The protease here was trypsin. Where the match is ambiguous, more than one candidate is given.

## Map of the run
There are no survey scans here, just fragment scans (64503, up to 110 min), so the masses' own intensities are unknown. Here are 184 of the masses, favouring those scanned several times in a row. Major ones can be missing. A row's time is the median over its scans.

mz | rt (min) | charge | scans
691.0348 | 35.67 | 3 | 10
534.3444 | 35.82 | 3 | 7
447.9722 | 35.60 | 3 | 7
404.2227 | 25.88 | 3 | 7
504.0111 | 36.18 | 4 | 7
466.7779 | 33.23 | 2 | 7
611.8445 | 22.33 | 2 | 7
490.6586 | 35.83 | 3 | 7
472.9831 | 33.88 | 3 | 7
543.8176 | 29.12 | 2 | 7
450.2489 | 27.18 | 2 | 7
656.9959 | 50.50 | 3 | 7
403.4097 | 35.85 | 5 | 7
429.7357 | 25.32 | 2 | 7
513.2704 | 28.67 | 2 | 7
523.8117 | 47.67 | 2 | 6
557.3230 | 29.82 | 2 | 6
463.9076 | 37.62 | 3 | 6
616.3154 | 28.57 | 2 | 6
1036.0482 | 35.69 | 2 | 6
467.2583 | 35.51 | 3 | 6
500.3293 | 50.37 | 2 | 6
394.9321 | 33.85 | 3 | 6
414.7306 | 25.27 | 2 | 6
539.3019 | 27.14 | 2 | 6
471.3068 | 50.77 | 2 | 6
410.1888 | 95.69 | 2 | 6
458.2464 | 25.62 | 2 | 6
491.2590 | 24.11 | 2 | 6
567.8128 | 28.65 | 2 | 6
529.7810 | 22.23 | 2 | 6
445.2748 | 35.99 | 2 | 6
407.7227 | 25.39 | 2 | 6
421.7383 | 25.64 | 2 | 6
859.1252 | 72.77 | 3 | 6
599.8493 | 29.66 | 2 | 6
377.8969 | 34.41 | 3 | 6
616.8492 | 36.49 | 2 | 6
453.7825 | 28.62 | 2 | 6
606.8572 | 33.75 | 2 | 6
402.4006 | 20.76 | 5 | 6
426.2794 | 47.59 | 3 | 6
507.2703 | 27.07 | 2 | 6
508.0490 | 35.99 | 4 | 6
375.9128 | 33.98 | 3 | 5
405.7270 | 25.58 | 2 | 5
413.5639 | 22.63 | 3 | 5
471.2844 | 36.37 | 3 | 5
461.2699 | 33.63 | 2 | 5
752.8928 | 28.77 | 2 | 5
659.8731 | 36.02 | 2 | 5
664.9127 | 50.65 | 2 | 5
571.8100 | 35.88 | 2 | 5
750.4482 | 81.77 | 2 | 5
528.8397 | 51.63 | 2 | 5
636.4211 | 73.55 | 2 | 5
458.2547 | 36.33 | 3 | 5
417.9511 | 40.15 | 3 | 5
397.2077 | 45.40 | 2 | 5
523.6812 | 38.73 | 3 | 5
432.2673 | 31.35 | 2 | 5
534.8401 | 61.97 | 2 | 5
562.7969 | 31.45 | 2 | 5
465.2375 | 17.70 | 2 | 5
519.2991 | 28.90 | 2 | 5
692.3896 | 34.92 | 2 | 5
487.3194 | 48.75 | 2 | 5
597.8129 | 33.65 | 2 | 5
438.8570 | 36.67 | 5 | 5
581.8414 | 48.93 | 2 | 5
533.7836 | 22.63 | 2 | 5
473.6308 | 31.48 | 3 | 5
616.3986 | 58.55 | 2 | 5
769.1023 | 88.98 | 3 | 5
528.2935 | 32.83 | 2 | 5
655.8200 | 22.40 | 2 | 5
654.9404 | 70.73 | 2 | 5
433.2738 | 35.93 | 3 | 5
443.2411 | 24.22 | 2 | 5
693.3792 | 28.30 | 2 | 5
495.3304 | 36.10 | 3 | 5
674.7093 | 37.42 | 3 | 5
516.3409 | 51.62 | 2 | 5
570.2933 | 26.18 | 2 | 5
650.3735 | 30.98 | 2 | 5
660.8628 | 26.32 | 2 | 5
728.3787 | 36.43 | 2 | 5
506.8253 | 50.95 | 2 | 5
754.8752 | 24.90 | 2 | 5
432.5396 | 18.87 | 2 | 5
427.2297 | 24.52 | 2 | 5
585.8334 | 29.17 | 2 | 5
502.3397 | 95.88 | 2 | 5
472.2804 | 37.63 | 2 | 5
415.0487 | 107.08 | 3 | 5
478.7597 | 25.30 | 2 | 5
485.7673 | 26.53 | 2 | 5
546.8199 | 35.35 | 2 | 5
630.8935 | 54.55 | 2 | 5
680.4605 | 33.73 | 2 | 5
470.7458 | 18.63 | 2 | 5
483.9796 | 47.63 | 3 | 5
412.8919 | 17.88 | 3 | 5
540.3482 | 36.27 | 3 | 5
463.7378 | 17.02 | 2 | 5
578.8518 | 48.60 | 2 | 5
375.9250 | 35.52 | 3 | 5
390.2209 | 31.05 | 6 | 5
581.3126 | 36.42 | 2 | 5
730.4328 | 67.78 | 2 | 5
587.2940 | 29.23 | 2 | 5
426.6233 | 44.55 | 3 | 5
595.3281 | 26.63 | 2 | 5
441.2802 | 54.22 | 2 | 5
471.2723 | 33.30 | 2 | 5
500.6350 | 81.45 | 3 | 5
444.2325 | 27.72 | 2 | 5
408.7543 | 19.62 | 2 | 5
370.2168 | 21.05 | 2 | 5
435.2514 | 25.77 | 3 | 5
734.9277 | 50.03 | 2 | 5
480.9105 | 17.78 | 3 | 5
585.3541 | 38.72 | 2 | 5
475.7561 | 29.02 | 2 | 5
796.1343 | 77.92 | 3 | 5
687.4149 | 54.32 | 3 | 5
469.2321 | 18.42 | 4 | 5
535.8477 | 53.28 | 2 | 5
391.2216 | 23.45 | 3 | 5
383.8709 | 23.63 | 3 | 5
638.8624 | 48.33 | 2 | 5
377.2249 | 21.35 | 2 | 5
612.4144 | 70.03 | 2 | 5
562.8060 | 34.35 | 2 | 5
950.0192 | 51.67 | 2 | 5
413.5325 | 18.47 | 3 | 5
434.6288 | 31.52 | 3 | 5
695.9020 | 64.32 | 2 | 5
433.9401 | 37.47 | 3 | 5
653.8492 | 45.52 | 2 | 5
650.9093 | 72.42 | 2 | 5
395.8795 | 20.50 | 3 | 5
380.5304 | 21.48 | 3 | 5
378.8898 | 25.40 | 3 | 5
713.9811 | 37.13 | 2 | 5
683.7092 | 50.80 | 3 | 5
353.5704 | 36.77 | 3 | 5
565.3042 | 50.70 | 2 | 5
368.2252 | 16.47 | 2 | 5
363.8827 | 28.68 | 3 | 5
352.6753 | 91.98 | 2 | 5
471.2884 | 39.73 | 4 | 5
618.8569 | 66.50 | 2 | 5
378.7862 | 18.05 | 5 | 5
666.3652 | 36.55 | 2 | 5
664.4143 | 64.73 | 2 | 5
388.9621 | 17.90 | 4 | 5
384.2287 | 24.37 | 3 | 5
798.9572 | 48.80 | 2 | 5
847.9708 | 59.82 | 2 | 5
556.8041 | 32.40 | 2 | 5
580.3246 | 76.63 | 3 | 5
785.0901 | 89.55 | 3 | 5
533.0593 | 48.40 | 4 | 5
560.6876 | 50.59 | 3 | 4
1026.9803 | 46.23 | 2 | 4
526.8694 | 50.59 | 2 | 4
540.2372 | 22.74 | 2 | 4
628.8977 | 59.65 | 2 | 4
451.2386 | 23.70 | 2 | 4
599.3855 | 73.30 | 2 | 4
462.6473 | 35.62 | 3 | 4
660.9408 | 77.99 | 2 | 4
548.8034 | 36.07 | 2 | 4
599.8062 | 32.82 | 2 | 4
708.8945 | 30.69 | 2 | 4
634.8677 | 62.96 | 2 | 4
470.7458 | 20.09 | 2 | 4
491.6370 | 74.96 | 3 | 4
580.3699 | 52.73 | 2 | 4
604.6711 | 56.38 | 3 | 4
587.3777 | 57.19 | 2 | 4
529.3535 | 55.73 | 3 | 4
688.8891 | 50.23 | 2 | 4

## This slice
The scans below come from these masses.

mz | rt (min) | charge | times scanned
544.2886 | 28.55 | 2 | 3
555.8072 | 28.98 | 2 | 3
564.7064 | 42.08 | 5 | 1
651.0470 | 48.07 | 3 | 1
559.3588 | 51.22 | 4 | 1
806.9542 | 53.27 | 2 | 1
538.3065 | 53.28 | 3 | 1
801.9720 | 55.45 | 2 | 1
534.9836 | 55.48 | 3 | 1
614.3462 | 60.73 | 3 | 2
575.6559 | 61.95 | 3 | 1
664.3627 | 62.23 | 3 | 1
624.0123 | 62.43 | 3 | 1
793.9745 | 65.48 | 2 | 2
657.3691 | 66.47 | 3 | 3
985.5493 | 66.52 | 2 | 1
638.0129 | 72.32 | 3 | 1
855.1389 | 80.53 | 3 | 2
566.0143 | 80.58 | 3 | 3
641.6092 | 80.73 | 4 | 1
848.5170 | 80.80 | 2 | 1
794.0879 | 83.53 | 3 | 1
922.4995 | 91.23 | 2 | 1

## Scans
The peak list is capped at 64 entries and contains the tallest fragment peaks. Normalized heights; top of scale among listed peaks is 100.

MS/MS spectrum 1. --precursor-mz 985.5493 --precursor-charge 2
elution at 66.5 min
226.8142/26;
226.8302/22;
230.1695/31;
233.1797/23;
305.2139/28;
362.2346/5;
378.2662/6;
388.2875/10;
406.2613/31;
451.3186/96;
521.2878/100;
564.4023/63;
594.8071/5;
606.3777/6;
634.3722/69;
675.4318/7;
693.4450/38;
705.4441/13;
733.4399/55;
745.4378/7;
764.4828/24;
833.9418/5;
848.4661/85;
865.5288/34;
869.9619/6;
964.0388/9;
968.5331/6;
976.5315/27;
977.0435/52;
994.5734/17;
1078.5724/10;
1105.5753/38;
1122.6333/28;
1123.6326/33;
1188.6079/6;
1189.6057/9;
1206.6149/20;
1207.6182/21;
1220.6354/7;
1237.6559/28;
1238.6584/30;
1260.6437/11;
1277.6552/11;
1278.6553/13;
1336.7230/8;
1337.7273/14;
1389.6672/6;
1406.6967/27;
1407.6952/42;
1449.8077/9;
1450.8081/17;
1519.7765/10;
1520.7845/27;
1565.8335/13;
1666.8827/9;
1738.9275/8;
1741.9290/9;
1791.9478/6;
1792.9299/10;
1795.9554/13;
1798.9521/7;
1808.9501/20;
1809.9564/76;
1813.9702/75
Peak labels: {"whole tag": 305.2139, "a1": 378.2662, "b1": 406.2613, "y1": 451.3186, "b2": 521.2878, "y2": 564.4023, "a3": 606.3777, "b3": 634.3722, "y3-H2O": 675.4318, "y3": 693.4450, "a4": 705.4441, "b4": 733.4399, "y4": 764.4828, "b5": 848.4661, "y5": 865.5288, "b6": 976.5315, "precursor-NH3++": 977.0435, "y6": 994.5734, "b7": 1105.5753, "y7": 1122.6333, "y7 M+1": 1123.6326, "b8-H2O": 1188.6079, "b8-H2O M+1": 1189.6057, "b8": 1206.6149, "b8 M+1": 1207.6182, "y8-NH3": 1220.6354, "y8": 1237.6559, "y8 M+1": 1238.6584, "b9": 1277.6552, "b9 M+1": 1278.6553, "y9": 1336.7230, "y9 M+1": 1337.7273, "b10-NH3": 1389.6672, "b10": 1406.6967, "b10 M+1": 1407.6952, "y10": 1449.8077, "b11": 1519.7765}
Call: [TMTpro]-TDLVDQETAELK[TMTpro]
Confidence in the match: very high, 99%

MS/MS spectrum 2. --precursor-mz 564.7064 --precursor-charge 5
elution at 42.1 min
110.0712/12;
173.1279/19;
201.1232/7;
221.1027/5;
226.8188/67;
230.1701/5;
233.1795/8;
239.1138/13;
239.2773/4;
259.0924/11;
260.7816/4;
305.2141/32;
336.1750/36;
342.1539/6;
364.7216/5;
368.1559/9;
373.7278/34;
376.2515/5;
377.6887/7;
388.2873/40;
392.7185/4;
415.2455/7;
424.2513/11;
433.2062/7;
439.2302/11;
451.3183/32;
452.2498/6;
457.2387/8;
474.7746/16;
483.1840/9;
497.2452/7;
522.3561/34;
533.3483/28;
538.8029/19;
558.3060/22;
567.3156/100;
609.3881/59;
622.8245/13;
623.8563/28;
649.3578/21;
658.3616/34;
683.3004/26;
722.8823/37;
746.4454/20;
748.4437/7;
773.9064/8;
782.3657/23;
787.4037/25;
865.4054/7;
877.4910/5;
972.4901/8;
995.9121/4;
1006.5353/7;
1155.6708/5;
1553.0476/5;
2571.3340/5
Peak labels: {"imm H": 110.0712, "a2": 173.1279, "b2": 201.1232, "internal-TH-H2O": 221.1027, "internal-TH": 239.1138, "internal-EE": 259.0924, "whole tag": 305.2141, "b6++": 342.1539, "y4-H2O++": 364.7216, "internal-THE": 368.1559, "y4++": 373.7278, "y5-H2O++": 415.2455, "y5++": 424.2513, "b8-H2O++": 433.2062, "b4": 439.2302, "y1": 451.3183, "y6++": 474.7746, "internal-THED": 483.1840, "y2": 522.3561, "y8++": 538.8029, "y9-H2O++": 558.3060, "y9++": 567.3156, "y3": 609.3881, "y10++": 623.8563, "b9-H2O++": 649.3578, "b9++": 658.3616, "b6": 683.3004, "b10++": 722.8823, "y4": 746.4454, "b7": 782.3657, "b11++": 787.4037, "b8-H2O": 865.4054}
Call: TVTHEDVTK[TMTpro]EELGGATTHSAK[TMTpro]
Confidence in the match: very high, 99%

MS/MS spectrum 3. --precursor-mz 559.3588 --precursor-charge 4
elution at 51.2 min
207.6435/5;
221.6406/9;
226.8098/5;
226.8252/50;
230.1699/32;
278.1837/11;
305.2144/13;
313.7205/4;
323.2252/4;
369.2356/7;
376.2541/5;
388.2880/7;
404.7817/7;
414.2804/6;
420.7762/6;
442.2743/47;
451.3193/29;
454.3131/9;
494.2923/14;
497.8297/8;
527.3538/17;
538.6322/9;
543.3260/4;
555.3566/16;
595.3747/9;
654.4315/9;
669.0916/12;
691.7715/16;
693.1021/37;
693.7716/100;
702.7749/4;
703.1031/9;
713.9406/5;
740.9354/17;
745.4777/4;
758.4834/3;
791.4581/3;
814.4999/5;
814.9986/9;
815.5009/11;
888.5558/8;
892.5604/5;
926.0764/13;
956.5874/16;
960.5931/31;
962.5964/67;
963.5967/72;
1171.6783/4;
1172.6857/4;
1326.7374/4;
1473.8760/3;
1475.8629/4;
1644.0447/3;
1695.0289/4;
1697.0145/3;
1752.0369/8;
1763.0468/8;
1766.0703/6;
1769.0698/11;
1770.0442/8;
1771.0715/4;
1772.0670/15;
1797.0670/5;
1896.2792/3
Peak labels: none made
Call: unidentified

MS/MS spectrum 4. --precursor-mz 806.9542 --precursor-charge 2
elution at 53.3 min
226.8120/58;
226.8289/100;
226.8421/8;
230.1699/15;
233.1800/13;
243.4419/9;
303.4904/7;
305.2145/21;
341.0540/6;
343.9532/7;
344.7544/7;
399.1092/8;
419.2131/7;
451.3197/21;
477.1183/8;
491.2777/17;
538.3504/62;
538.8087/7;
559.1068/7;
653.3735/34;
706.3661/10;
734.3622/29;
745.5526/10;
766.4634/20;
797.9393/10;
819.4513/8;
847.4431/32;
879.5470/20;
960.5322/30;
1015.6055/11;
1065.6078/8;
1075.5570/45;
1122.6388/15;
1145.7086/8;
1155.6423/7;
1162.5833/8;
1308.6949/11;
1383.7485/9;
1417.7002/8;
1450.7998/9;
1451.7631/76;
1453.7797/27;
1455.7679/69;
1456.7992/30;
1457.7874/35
Peak labels: {"whole tag": 305.2145, "y1": 451.3197, "b2": 491.2777, "y2": 538.3504, "y3": 653.3735, "a5": 706.3661, "b5": 734.3622, "y4": 766.4634, "precursor-H2O++": 797.9393, "a6": 819.4513, "b6": 847.4431, "y5": 879.5470, "b7": 960.5322, "y7": 1065.6078, "b8": 1075.5570, "y8": 1122.6388, "b9": 1162.5833}
Call: [TMTpro]-GEGGELIDSK[TMTpro]
Confidence in the match: very high, 99%

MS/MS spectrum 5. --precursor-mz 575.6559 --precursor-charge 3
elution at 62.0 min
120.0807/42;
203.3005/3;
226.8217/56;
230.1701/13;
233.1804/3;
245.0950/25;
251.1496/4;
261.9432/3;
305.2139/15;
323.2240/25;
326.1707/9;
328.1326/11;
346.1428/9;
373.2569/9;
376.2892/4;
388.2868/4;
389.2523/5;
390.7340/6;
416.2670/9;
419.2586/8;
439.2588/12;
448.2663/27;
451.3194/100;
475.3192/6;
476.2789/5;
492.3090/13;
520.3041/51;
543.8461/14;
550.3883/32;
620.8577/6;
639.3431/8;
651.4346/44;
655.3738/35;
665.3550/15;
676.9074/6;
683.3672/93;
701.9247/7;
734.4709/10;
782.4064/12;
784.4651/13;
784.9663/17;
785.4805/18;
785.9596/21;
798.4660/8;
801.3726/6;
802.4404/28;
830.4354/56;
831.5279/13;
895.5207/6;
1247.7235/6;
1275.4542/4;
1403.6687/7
Peak labels: {"imm F": 120.0807, "internal-PM[Oxidation]": 245.0950, "whole tag": 305.2139, "internal-PM[Oxidation]T-H2O": 328.1326, "internal-PM[Oxidation]T": 346.1428, "y4-H2O++": 390.7340, "y5-CH4SO++": 416.2670, "b2": 419.2586, "y5-H2O++": 439.2588, "y5++": 448.2663, "y1": 451.3194, "a3": 492.3090, "b3": 520.3041, "y2": 550.3883, "y3": 651.4346, "a4": 655.3738, "b4-H2O": 665.3550, "b4": 683.3672, "y4-CH4SO": 734.4709, "y4": 798.4660, "a5": 802.4404, "b5": 830.4354, "y5-CH4SO": 831.5279, "y5": 895.5207}
Call: [TMTpro]-GGTYFPM[Oxidation]TVK[TMTpro]
Confidence in the match: very high, 99%

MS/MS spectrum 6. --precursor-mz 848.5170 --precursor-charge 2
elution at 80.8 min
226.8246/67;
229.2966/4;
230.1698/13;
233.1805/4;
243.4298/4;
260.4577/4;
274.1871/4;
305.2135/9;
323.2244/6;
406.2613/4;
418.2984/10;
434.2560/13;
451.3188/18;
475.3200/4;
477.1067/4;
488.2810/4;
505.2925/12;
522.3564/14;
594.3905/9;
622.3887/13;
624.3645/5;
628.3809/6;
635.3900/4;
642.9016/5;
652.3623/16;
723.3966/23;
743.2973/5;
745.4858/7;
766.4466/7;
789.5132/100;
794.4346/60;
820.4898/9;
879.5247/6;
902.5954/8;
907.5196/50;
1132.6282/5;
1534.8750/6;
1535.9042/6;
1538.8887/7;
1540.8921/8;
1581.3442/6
Peak labels: {"whole tag": 305.2135, "a1": 406.2613, "b1": 434.2560, "y1": 451.3188, "b2": 505.2925, "y2": 522.3564, "a3": 624.3645, "b3": 652.3623, "b4": 723.3966, "y5": 789.5132, "b5": 794.4346, "a6": 879.5247, "y6": 902.5954, "b6": 907.5196}
Call: [TMTpro]-EAFAAIPGLAK[TMTpro]
Confidence in the match: very high, 99%

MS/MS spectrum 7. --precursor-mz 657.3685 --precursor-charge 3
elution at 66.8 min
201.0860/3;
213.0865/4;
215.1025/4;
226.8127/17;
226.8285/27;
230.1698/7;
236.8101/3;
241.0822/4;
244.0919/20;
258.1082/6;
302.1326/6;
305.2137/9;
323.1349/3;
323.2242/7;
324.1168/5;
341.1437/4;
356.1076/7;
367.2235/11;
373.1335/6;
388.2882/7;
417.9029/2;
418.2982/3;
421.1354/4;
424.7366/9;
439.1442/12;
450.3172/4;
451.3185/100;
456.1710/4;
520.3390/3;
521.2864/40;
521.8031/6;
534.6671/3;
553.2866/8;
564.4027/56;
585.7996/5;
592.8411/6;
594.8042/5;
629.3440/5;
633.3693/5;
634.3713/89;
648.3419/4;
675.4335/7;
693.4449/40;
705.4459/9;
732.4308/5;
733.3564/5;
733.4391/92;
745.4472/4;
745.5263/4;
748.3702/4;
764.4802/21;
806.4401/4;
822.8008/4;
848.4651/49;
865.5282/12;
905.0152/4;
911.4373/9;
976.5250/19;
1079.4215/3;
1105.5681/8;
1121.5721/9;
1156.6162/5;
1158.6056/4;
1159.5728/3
The same neutral mass as scan 1, at another charge and at about the same time. Recurring here: scan 1's b5, b6, b7, y1, y2, y3, y4 and y5.
Peak labels: {"internal-AE": 201.0860, "internal-VD": 215.1025, "internal-DQ": 244.0919, "internal-QE": 258.1082, "internal-ETA": 302.1326, "whole tag": 305.2137, "internal-DQE": 373.1335, "y1": 451.3185, "b2": 521.2864, "y2": 564.4027, "b3": 634.3713, "y3-H2O": 675.4335, "y3": 693.4449, "a4": 705.4459, "b4": 733.4391, "y4": 764.4802, "b5": 848.4651, "y5": 865.5282, "b6": 976.5250, "b7": 1105.5681}
Call: [TMTpro]-TDLVDQETAELK[TMTpro]
Confidence in the match: very high, 99%

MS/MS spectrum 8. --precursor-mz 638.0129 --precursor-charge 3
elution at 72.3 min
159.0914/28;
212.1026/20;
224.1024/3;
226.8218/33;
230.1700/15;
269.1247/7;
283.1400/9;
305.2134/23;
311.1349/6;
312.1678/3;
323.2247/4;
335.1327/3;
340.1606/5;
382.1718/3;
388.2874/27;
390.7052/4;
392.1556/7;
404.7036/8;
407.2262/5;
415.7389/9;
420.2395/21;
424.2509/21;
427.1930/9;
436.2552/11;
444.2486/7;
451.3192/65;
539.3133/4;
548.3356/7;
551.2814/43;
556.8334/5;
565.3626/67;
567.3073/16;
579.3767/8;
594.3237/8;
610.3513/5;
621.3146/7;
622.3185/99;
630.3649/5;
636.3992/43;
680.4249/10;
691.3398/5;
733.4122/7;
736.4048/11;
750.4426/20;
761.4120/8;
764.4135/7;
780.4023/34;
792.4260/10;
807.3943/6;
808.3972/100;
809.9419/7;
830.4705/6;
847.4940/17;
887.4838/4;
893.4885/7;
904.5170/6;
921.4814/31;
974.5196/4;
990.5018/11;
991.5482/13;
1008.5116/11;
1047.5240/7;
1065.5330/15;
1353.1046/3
Peak labels: {"imm W": 159.0914, "internal-PN": 212.1026, "internal-GPN": 269.1247, "internal-PNA": 283.1400, "whole tag": 305.2134, "internal-GPNA": 340.1606, "y5-NH3++": 415.7389, "y5++": 424.2509, "b1": 436.2552, "y6-NH3++": 444.2486, "y1": 451.3192, "y2-NH3": 548.3356, "b2": 551.2814, "y2": 565.3626, "a3": 594.3237, "b3": 622.3185, "y3": 636.3992, "y4-NH3": 733.4122, "y4": 750.4426, "a4": 780.4023, "b4": 808.3972, "y5-NH3": 830.4705, "y5": 847.4940, "y6-NH3": 887.4838, "a5": 893.4885, "y6": 904.5170, "b5": 921.4814, "y7-NH3": 974.5196, "b6-H2O": 990.5018, "y7": 991.5482, "b6": 1008.5116, "b7-H2O": 1047.5240, "b7": 1065.5330}
Call: [TMTpro]-MDAWLSGPNANK[TMTpro]
Confidence in the match: very high, 99%

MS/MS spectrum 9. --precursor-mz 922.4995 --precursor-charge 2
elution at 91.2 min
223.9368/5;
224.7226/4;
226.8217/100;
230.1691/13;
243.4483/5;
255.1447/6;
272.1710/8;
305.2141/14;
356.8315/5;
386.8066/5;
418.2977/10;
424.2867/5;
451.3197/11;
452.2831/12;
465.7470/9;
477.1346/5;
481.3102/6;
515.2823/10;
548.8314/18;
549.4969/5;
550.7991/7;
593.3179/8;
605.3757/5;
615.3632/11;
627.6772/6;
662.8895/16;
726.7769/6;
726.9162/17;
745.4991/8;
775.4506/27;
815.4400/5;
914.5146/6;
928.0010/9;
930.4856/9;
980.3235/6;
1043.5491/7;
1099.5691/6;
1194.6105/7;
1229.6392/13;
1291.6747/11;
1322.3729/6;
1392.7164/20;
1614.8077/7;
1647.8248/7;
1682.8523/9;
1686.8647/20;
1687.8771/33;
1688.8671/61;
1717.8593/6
Peak labels: {"y2-NH3": 255.1447, "y2": 272.1710, "whole tag": 305.2141, "a1": 424.2867, "b1": 452.2831, "y5": 615.3632, "y7": 815.4400, "y8": 914.5146, "b5": 930.4856, "y9": 1043.5491, "b8": 1229.6392, "y11": 1291.6747, "y12": 1392.7164}
Call: [TMTpro]-FTTFEVAELVMPR
Confidence in the match: very high, 99%

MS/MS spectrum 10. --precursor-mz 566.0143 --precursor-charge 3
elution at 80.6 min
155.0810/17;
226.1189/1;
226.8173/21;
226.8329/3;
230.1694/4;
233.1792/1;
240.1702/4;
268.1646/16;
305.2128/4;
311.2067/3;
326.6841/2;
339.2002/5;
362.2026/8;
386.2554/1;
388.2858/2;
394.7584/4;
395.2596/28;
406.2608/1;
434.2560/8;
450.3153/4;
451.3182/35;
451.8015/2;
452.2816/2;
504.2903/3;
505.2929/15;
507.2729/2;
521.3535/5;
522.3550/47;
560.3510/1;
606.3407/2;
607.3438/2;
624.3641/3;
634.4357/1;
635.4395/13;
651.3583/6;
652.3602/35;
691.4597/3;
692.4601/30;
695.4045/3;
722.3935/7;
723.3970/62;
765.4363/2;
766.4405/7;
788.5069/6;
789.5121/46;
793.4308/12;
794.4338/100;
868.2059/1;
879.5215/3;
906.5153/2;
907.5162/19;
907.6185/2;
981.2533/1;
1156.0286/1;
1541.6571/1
Same neutral mass as scan 6, in a different charge state and at about the same time. Shared peaks include that scan's b2, b3, b4, b5, b6, y1, y2 and y5.
Peak labels: {"internal-PG": 155.0810, "internal-IPG": 268.1646, "whole tag": 305.2128, "internal-AIPG": 339.2002, "y5++": 395.2596, "a1": 406.2608, "b1": 434.2560, "y1": 451.3182, "y6++": 451.8015, "b2": 505.2929, "y2": 522.3550, "a3": 624.3641, "y3": 635.4395, "b3": 652.3602, "y4": 692.4601, "a4": 695.4045, "b4": 723.3970, "a5": 766.4405, "y5": 789.5121, "b5": 794.4338, "a6": 879.5215, "b6": 907.5162}
Call: [TMTpro]-EAFAAIPGLAK[TMTpro]
Confidence in the match: very high, 99%

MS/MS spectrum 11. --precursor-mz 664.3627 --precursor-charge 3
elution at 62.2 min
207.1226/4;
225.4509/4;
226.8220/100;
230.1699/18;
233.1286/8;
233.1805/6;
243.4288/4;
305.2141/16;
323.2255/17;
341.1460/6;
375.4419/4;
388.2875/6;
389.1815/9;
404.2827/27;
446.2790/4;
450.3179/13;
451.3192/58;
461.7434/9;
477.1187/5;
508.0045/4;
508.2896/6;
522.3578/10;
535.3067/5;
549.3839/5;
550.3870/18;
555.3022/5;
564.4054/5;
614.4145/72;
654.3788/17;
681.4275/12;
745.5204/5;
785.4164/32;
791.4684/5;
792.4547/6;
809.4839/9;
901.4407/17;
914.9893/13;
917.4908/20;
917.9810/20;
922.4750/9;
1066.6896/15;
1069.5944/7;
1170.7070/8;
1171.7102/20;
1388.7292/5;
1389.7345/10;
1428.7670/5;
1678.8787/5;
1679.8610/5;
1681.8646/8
Peak labels: {"whole tag": 305.2141, "internal-PYQ": 389.1815, "y1": 451.3192, "b5++": 461.7434, "y6++": 535.3067, "y2": 550.3870, "b2": 555.3022, "b3": 654.3788, "y3": 681.4275, "b4": 785.4164, "y4-NH3": 792.4547, "y4": 809.4839, "b5": 922.4750, "y6": 1069.5944}
Call: [TMTpro]-SYVMHPYQMVK[TMTpro]
Confidence in the match: very high, 99%

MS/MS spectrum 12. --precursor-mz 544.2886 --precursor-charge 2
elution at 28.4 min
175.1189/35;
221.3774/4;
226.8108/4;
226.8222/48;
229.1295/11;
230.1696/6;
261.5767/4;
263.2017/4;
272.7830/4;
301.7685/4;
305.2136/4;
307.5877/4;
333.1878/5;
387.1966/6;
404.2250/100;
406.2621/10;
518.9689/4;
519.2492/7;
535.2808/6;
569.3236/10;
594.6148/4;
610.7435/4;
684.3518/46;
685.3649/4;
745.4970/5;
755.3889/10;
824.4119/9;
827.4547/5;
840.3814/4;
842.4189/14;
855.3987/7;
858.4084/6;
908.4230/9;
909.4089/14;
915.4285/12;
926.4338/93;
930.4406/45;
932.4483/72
Peak labels: {"y1": 175.1189, "y2-NH3": 229.1295, "whole tag": 305.2136, "y3": 333.1878, "y4-NH3": 387.1966, "y4": 404.2250, "b1": 406.2621, "y5": 519.2492, "precursor-H2O++": 535.2808, "b2": 569.3236, "b3": 684.3518, "b4": 755.3889, "b5-H2O": 824.4119, "b5": 842.4189}
Call: [TMTpro]-TYDASAR
Confidence in the match: very high, 99%

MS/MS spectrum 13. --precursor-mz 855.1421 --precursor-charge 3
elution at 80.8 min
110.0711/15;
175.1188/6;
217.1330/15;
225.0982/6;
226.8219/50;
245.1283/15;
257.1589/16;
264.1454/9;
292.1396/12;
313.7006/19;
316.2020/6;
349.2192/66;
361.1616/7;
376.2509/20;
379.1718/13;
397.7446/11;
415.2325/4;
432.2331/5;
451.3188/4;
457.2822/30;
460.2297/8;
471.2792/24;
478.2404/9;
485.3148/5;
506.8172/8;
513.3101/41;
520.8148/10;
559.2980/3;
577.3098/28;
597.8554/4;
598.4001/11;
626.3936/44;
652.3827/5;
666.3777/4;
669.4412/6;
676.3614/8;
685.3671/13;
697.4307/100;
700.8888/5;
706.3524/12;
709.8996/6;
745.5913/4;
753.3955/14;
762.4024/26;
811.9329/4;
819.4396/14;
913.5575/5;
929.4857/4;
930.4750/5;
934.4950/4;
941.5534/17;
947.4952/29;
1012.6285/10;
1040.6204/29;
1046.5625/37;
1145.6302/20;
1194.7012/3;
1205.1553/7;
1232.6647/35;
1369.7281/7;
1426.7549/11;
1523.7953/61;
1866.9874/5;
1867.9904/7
Peak labels: {"imm H": 110.0711, "y1": 175.1188, "internal-PF-CO": 217.1330, "internal-HS": 225.0982, "internal-PF": 245.1283, "b2++": 257.1589, "internal-PGH": 292.1396, "b3++": 313.7006, "b4++": 349.2192, "b1": 376.2509, "internal-PGHS": 379.1718, "b5++": 397.7446, "internal-APFV": 415.2325, "b6++": 471.2792, "internal-PGHSV": 478.2404, "a2": 485.3148, "b2": 513.3101, "b7++": 520.8148, "y5-H2O": 559.2980, "y5": 577.3098, "b9++": 597.8554, "a3": 598.4001, "b3": 626.3936, "b10++": 666.3777, "y12-H2O++": 676.3614, "y12++": 685.3671, "b4": 697.4307, "b11-H2O++": 700.8888, "y6": 706.3524, "b11++": 709.8996, "y14-H2O++": 753.3955, "y14++": 762.4024, "y15++": 811.9329, "y7": 819.4396, "a6": 913.5575, "y8-H2O": 929.4857, "y8-NH3": 930.4750, "b6": 941.5534, "y8": 947.4952, "a7": 1012.6285, "b7": 1040.6204, "y9": 1046.5625, "y10": 1145.6302, "b9": 1194.7012, "y11": 1232.6647, "y12": 1369.7281, "y13": 1426.7549, "y14": 1523.7953, "y17": 1866.9874, "y17 M+1": 1867.9904}
Call: [TMTpro]-AHLAPFVPGHSVVQIEGMLTR
Confidence in the match: very high, 99%

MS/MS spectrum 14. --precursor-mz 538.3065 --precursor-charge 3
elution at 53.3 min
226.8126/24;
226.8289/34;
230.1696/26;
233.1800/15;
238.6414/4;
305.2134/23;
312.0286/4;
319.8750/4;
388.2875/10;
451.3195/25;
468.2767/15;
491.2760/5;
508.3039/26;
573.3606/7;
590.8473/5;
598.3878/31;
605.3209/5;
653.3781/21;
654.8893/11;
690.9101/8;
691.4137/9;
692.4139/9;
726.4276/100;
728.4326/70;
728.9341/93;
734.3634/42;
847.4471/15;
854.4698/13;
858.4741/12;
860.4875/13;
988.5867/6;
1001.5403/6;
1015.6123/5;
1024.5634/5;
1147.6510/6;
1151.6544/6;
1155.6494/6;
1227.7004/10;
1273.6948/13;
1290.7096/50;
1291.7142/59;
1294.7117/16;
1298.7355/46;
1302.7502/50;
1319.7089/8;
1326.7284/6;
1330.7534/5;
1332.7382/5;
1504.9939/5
The same neutral mass as scan 4, in a different charge state and at about the same time. Shared peaks include scan 4's b2, b5, b6, y1 and y3.
Peak labels: {"whole tag": 305.2134, "y1": 451.3195, "b2": 491.2760, "b4": 605.3209, "y3": 653.3781, "b5": 734.3634, "b6": 847.4471}
Call: [TMTpro]-GEGGELIDSK[TMTpro]
Confidence in the match: high, 90%

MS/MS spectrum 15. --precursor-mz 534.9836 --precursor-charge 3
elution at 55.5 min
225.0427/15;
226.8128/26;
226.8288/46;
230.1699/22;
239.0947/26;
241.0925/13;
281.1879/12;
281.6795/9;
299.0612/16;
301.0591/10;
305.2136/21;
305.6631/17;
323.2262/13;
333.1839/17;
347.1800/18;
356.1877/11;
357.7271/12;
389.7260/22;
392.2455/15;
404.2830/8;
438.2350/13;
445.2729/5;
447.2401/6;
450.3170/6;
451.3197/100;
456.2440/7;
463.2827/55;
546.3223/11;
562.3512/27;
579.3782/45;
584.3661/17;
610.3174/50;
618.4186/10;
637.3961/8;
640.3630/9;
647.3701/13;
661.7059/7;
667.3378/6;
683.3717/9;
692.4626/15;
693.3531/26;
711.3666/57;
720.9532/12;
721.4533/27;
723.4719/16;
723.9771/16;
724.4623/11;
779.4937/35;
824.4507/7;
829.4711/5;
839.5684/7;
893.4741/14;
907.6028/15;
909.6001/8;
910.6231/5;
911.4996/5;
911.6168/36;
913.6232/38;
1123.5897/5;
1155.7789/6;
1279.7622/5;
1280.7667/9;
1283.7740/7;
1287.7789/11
Peak labels: {"y2-NH3++": 281.6795, "whole tag": 305.2136, "b1": 392.2455, "b2-H2O": 445.2729, "y1": 451.3197, "b2": 463.2827, "b3-CH4SO": 546.3223, "y2-NH3": 562.3512, "y2": 579.3782, "b3": 610.3174, "b4-CH4SO": 647.3701, "a4": 683.3717, "y3": 692.4626, "b4-H2O": 693.3531, "b4": 711.3666, "y4": 779.4937, "b5": 824.4507, "b6-H2O": 893.4741}
Call: [TMTpro]-SAM[Oxidation]TISLQK[TMTpro]
Confidence in the match: very high, 99%

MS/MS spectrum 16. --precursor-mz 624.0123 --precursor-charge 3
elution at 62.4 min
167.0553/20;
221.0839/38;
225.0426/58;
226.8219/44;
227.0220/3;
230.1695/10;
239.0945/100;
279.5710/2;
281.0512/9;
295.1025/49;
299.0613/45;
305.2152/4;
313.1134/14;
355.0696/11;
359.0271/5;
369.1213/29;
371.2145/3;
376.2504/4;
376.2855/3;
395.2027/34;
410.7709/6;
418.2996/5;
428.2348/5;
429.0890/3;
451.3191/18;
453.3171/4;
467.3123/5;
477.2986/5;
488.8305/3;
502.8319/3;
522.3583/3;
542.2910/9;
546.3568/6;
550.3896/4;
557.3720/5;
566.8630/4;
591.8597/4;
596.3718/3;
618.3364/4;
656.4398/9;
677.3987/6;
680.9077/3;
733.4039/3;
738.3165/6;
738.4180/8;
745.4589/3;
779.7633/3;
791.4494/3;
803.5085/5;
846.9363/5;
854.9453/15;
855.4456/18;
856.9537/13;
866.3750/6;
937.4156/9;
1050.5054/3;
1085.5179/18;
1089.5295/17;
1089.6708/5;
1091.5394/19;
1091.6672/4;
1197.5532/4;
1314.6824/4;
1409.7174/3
Peak labels: {"whole tag": 305.2152, "y3": 395.2027, "b4++": 410.7709, "b5++": 467.3123, "b6++": 502.8319, "b2-NH3": 557.3720, "b7++": 566.8630, "precursor-NH3+++": 618.3364, "b3-NH3": 656.4398, "b9++": 680.9077, "y6": 738.3165, "b10++": 738.4180, "b4-NH3": 803.5085, "y7": 866.3750, "y8": 937.4156, "y9": 1050.5054, "y10": 1197.5532, "y12": 1409.7174}
Call: [TMTpro]-RLVFLAQNNDGYR
Confidence in the match: very high, 99%

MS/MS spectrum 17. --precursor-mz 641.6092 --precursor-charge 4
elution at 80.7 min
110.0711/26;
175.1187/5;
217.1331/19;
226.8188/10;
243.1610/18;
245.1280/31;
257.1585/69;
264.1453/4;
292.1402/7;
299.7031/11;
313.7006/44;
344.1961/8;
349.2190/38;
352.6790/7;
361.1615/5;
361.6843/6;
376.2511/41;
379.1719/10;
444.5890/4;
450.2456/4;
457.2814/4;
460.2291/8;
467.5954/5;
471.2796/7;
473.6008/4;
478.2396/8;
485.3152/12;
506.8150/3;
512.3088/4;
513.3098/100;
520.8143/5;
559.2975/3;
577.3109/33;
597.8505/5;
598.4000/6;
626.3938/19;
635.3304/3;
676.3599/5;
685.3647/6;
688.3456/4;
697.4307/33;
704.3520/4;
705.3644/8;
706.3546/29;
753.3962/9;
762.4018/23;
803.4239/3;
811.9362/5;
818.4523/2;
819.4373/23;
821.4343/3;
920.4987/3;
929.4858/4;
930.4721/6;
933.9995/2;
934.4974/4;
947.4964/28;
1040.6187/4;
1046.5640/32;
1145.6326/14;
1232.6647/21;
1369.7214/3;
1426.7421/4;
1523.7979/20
The same neutral mass as scan 13, at another charge and at about the same time. Recurring here: that scan's y10, y11, y12, y12++, y13, y14, y14++ and y15++.
Peak labels: {"imm H": 110.0711, "y1": 175.1187, "internal-PF-CO": 217.1331, "internal-PF": 245.1280, "b2++": 257.1585, "internal-PGH": 292.1402, "b3++": 313.7006, "internal-PFV": 344.1961, "b4++": 349.2190, "b1": 376.2511, "internal-PGHS": 379.1719, "b10+++": 444.5890, "b6++": 471.2796, "b11+++": 473.6008, "internal-PGHSV": 478.2396, "a2": 485.3152, "b2": 513.3098, "b7++": 520.8143, "y5-H2O": 559.2975, "y5": 577.3109, "b9++": 597.8505, "a3": 598.4000, "b3": 626.3938, "internal-PFVPGH": 635.3304, "y12-H2O++": 676.3599, "y12++": 685.3647, "y6-H2O": 688.3456, "b4": 697.4307, "y13-NH3++": 705.3644, "y6": 706.3546, "y14-H2O++": 753.3962, "y14++": 762.4018, "y15-NH3++": 803.4239, "y15++": 811.9362, "y7": 819.4373, "y8-H2O": 929.4858, "y8-NH3": 930.4721, "y17++": 933.9995, "y17++ M+1": 934.4974, "y8": 947.4964, "b7": 1040.6187, "y9": 1046.5640, "y10": 1145.6326, "y11": 1232.6647, "y12": 1369.7214, "y13": 1426.7421, "y14": 1523.7979}
Call: [TMTpro]-AHLAPFVPGHSVVQIEGMLTR
Confidence in the match: very high, 99%

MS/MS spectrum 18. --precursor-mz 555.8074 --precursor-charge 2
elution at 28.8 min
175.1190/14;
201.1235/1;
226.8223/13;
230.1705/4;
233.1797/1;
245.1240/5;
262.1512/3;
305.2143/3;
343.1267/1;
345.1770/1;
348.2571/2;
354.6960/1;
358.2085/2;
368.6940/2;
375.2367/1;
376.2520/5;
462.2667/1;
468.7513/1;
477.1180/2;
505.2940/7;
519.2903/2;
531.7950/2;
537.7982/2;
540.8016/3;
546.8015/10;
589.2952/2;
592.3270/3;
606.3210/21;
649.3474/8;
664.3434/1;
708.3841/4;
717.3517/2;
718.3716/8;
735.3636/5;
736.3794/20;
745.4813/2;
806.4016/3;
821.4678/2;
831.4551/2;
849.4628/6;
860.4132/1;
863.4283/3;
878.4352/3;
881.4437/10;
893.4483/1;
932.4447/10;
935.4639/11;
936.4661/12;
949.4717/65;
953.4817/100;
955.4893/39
Peak labels: {"y1": 175.1190, "y2-NH3": 245.1240, "y2": 262.1512, "whole tag": 305.2143, "internal-SGSL": 345.1770, "a1": 348.2571, "y3-NH3": 358.2085, "y3": 375.2367, "b1": 376.2520, "y4": 462.2667, "b2": 505.2940, "y5": 519.2903, "precursor-H2O++": 546.8015, "y6-NH3": 589.2952, "b3": 592.3270, "y6": 606.3210, "b4": 649.3474, "a5": 708.3841, "y7-H2O": 717.3517, "b5-H2O": 718.3716, "y7": 735.3636, "b5": 736.3794, "a6": 821.4678, "b6-H2O": 831.4551, "b6": 849.4628}
Call: [TMTpro]-AESGSLSR
Confidence in the match: very high, 99%

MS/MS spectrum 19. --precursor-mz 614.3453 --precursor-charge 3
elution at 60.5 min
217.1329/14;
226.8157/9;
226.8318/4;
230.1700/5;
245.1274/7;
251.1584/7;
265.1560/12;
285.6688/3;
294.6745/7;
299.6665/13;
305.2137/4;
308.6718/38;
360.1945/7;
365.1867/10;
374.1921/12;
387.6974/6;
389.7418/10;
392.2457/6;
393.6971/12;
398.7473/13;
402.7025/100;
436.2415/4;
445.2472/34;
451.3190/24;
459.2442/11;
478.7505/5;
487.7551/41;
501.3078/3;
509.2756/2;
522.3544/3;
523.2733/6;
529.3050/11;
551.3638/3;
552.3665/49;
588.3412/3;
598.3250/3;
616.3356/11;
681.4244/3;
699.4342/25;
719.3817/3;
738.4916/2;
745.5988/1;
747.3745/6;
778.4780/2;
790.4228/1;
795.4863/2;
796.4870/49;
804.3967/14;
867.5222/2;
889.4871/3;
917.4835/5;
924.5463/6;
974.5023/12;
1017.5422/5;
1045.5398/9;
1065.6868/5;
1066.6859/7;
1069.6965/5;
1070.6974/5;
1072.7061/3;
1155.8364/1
Peak labels: {"internal-PF-CO": 217.1329, "internal-PF": 245.1274, "b2++": 265.1560, "b3-H2O++": 299.6665, "whole tag": 305.2137, "b3++": 308.6718, "b4-H2O++": 365.1867, "b4++": 374.1921, "y4-H2O++": 389.7418, "b1": 392.2457, "b5-H2O++": 393.6971, "y4++": 398.7473, "b5++": 402.7025, "y1": 451.3190, "b6++": 459.2442, "b7-H2O++": 478.7505, "b7++": 487.7551, "a2": 501.3078, "b8++": 523.2733, "b2": 529.3050, "y2": 552.3665, "a3": 588.3412, "b3-H2O": 598.3250, "b3": 616.3356, "y3-H2O": 681.4244, "y3": 699.4342, "a4": 719.3817, "b4": 747.3745, "y4-H2O": 778.4780, "y4": 796.4870, "b5": 804.3967, "y5": 867.5222, "a6": 889.4871, "b6": 917.4835, "y6": 924.5463, "b7": 974.5023, "a8": 1017.5422, "b8": 1045.5398}
Call: [TMTpro]-SHSMGIGAPFTK[TMTpro]
Confidence in the match: very high, 99%

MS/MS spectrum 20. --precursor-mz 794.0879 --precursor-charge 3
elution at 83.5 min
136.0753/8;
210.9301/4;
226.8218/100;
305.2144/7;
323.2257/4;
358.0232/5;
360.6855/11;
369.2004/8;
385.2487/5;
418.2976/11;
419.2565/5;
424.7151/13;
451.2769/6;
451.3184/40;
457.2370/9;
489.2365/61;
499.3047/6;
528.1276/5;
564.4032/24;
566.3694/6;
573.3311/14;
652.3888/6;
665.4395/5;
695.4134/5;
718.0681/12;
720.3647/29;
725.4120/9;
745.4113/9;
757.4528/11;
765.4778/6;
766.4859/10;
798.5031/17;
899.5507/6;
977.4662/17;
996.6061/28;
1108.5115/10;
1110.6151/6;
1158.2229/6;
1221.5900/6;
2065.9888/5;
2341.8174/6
Peak labels: {"imm Y": 136.0753, "whole tag": 305.2144, "b2": 419.2565, "y1": 451.3184, "y2": 564.4032, "b4": 573.3311, "b5": 720.3647, "y4": 798.5031, "y5": 899.5507, "b7": 977.4662, "y6": 996.6061, "b8": 1108.5115, "b9": 1221.5900}
Call: [TMTpro]-GGPGM[Oxidation]QEMLYPTSFLK[TMTpro]
Confidence in the match: very high, 99%

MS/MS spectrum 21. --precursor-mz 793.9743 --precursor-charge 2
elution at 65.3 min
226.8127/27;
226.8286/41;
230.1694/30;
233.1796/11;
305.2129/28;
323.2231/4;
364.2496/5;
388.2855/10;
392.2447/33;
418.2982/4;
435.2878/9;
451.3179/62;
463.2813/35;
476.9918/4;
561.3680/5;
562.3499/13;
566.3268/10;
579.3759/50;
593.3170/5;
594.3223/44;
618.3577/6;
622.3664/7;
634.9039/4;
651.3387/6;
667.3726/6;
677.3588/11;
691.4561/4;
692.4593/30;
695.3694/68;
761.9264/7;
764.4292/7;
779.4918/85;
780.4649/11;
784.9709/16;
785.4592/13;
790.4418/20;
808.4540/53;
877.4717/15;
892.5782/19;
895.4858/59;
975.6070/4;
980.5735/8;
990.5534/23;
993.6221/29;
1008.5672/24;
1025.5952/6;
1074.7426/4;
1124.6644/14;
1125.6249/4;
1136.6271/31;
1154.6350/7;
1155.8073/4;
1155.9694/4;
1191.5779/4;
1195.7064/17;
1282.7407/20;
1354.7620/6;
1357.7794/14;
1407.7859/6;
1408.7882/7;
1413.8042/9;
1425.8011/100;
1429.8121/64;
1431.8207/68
Against scan 15, the neutral mass is about 15.99 Da lighter. Shared peaks include that scan's b1, b2, y1, y2, y3 and y4. Shifted by that mass: that scan's b3 to 594.3223, b4 to 695.3694, b5 to 808.4540.
Peak labels: {"whole tag": 305.2129, "a1": 364.2496, "b1": 392.2447, "a2": 435.2878, "y1": 451.3179, "b2": 463.2813, "y2-H2O": 561.3680, "y2-NH3": 562.3499, "a3": 566.3268, "y2": 579.3759, "b3": 594.3223, "a4": 667.3726, "b4-H2O": 677.3588, "y3": 692.4593, "b4": 695.3694, "y4": 779.4918, "precursor-H2O++": 784.9709, "precursor-NH3++": 785.4592, "b5-H2O": 790.4418, "b5": 808.4540, "b6-H2O": 877.4717, "y5": 892.5782, "b6": 895.4858, "y6-H2O": 975.6070, "a7": 980.5735, "b7-H2O": 990.5534, "y6": 993.6221, "b7": 1008.5672, "y7": 1124.6644, "b8": 1136.6271, "y8": 1195.7064}
Call: [TMTpro]-SAMTISLQK[TMTpro]
Confidence in the match: very high, 99%

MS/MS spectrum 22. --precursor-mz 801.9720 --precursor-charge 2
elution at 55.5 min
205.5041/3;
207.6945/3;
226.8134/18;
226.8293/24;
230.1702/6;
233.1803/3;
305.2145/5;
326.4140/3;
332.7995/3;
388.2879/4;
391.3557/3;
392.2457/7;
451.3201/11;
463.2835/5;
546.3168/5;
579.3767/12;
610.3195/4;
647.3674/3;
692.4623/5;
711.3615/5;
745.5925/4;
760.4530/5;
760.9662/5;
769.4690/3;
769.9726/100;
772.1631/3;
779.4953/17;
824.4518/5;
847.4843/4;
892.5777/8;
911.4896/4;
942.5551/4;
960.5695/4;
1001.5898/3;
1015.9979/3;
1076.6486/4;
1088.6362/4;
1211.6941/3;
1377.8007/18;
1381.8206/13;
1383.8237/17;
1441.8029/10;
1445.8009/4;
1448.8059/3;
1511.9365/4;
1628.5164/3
Same neutral mass as scan 15, in a different charge state and at about the same time. The peaks in common include scan 15's b2, b3, b4, b5, y1, y2, y3 and y4.
Peak labels: {"whole tag": 305.2145, "b1": 392.2457, "y1": 451.3201, "b2": 463.2835, "b3-CH4SO": 546.3168, "y2": 579.3767, "b3": 610.3195, "b4-CH4SO": 647.3674, "y3": 692.4623, "b4": 711.3615, "b5-CH4SO": 760.4530, "precursor-CH4SO++": 769.9726, "y4": 779.4953, "b5": 824.4518, "b6-CH4SO": 847.4843, "y5": 892.5777, "b6": 911.4896, "b7-CH4SO": 960.5695, "y8": 1211.6941}
Call: [TMTpro]-SAM[Oxidation]TISLQK[TMTpro]
Confidence in the match: very high, 99%

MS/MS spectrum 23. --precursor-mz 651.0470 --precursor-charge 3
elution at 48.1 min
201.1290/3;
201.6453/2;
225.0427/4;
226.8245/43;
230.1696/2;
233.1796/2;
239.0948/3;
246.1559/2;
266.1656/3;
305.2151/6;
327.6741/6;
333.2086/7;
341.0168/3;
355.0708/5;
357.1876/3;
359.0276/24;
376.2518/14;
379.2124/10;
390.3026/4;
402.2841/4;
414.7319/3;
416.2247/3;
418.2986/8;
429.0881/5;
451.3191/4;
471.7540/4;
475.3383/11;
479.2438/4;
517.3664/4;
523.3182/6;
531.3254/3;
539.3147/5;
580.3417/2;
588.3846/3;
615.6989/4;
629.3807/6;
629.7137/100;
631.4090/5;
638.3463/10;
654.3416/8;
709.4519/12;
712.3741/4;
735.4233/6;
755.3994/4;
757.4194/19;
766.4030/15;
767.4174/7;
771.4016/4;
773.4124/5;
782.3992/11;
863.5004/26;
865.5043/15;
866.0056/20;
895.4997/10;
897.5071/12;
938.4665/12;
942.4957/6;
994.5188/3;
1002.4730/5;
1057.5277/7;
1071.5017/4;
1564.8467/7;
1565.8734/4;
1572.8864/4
Peak labels: {"whole tag": 305.2151, "a1": 390.3026, "y4": 416.2247, "b1": 418.2986, "b3++": 475.3383, "b2": 517.3664, "b5++": 588.3846, "precursor-CH4SO+++": 629.7137, "y7-CH4SO": 712.3741, "y11-CH4SO++": 735.4233, "y11++": 767.4174, "y9-CH4SO": 938.4665, "y9": 1002.4730}
Call: [TMTpro]-IVK[TMTpro]PENM[Oxidation]VGPSR
Confidence in the match: high, 90%

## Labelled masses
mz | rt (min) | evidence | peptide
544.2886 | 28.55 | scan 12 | [TMTpro]-TYDASAR
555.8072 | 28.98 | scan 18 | [TMTpro]-AESGSLSR
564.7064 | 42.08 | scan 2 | TVTHEDVTK[TMTpro]EELGGATTHSAK[TMTpro]
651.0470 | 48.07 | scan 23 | [TMTpro]-IVK[TMTpro]PENM[Oxidation]VGPSR
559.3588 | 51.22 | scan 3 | unknown
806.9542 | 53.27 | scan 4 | [TMTpro]-GEGGELIDSK[TMTpro]
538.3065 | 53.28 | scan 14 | [TMTpro]-GEGGELIDSK[TMTpro]
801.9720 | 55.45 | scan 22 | [TMTpro]-SAM[Oxidation]TISLQK[TMTpro]
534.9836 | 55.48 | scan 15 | [TMTpro]-SAM[Oxidation]TISLQK[TMTpro]
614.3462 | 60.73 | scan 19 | [TMTpro]-SHSMGIGAPFTK[TMTpro]
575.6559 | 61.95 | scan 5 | [TMTpro]-GGTYFPM[Oxidation]TVK[TMTpro]
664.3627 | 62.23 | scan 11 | [TMTpro]-SYVMHPYQMVK[TMTpro]
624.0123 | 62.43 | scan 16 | [TMTpro]-RLVFLAQNNDGYR
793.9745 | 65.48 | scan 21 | [TMTpro]-SAMTISLQK[TMTpro]
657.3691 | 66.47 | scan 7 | [TMTpro]-TDLVDQETAELK[TMTpro]
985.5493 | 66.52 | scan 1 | [TMTpro]-TDLVDQETAELK[TMTpro]
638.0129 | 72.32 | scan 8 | [TMTpro]-MDAWLSGPNANK[TMTpro]
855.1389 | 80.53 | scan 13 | [TMTpro]-AHLAPFVPGHSVVQIEGMLTR
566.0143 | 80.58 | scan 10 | [TMTpro]-EAFAAIPGLAK[TMTpro]
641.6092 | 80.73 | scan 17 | [TMTpro]-AHLAPFVPGHSVVQIEGMLTR
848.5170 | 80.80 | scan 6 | [TMTpro]-EAFAAIPGLAK[TMTpro]
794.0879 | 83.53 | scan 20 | [TMTpro]-GGPGM[Oxidation]QEMLYPTSFLK[TMTpro]
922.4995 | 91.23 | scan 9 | [TMTpro]-FTTFEVAELVMPR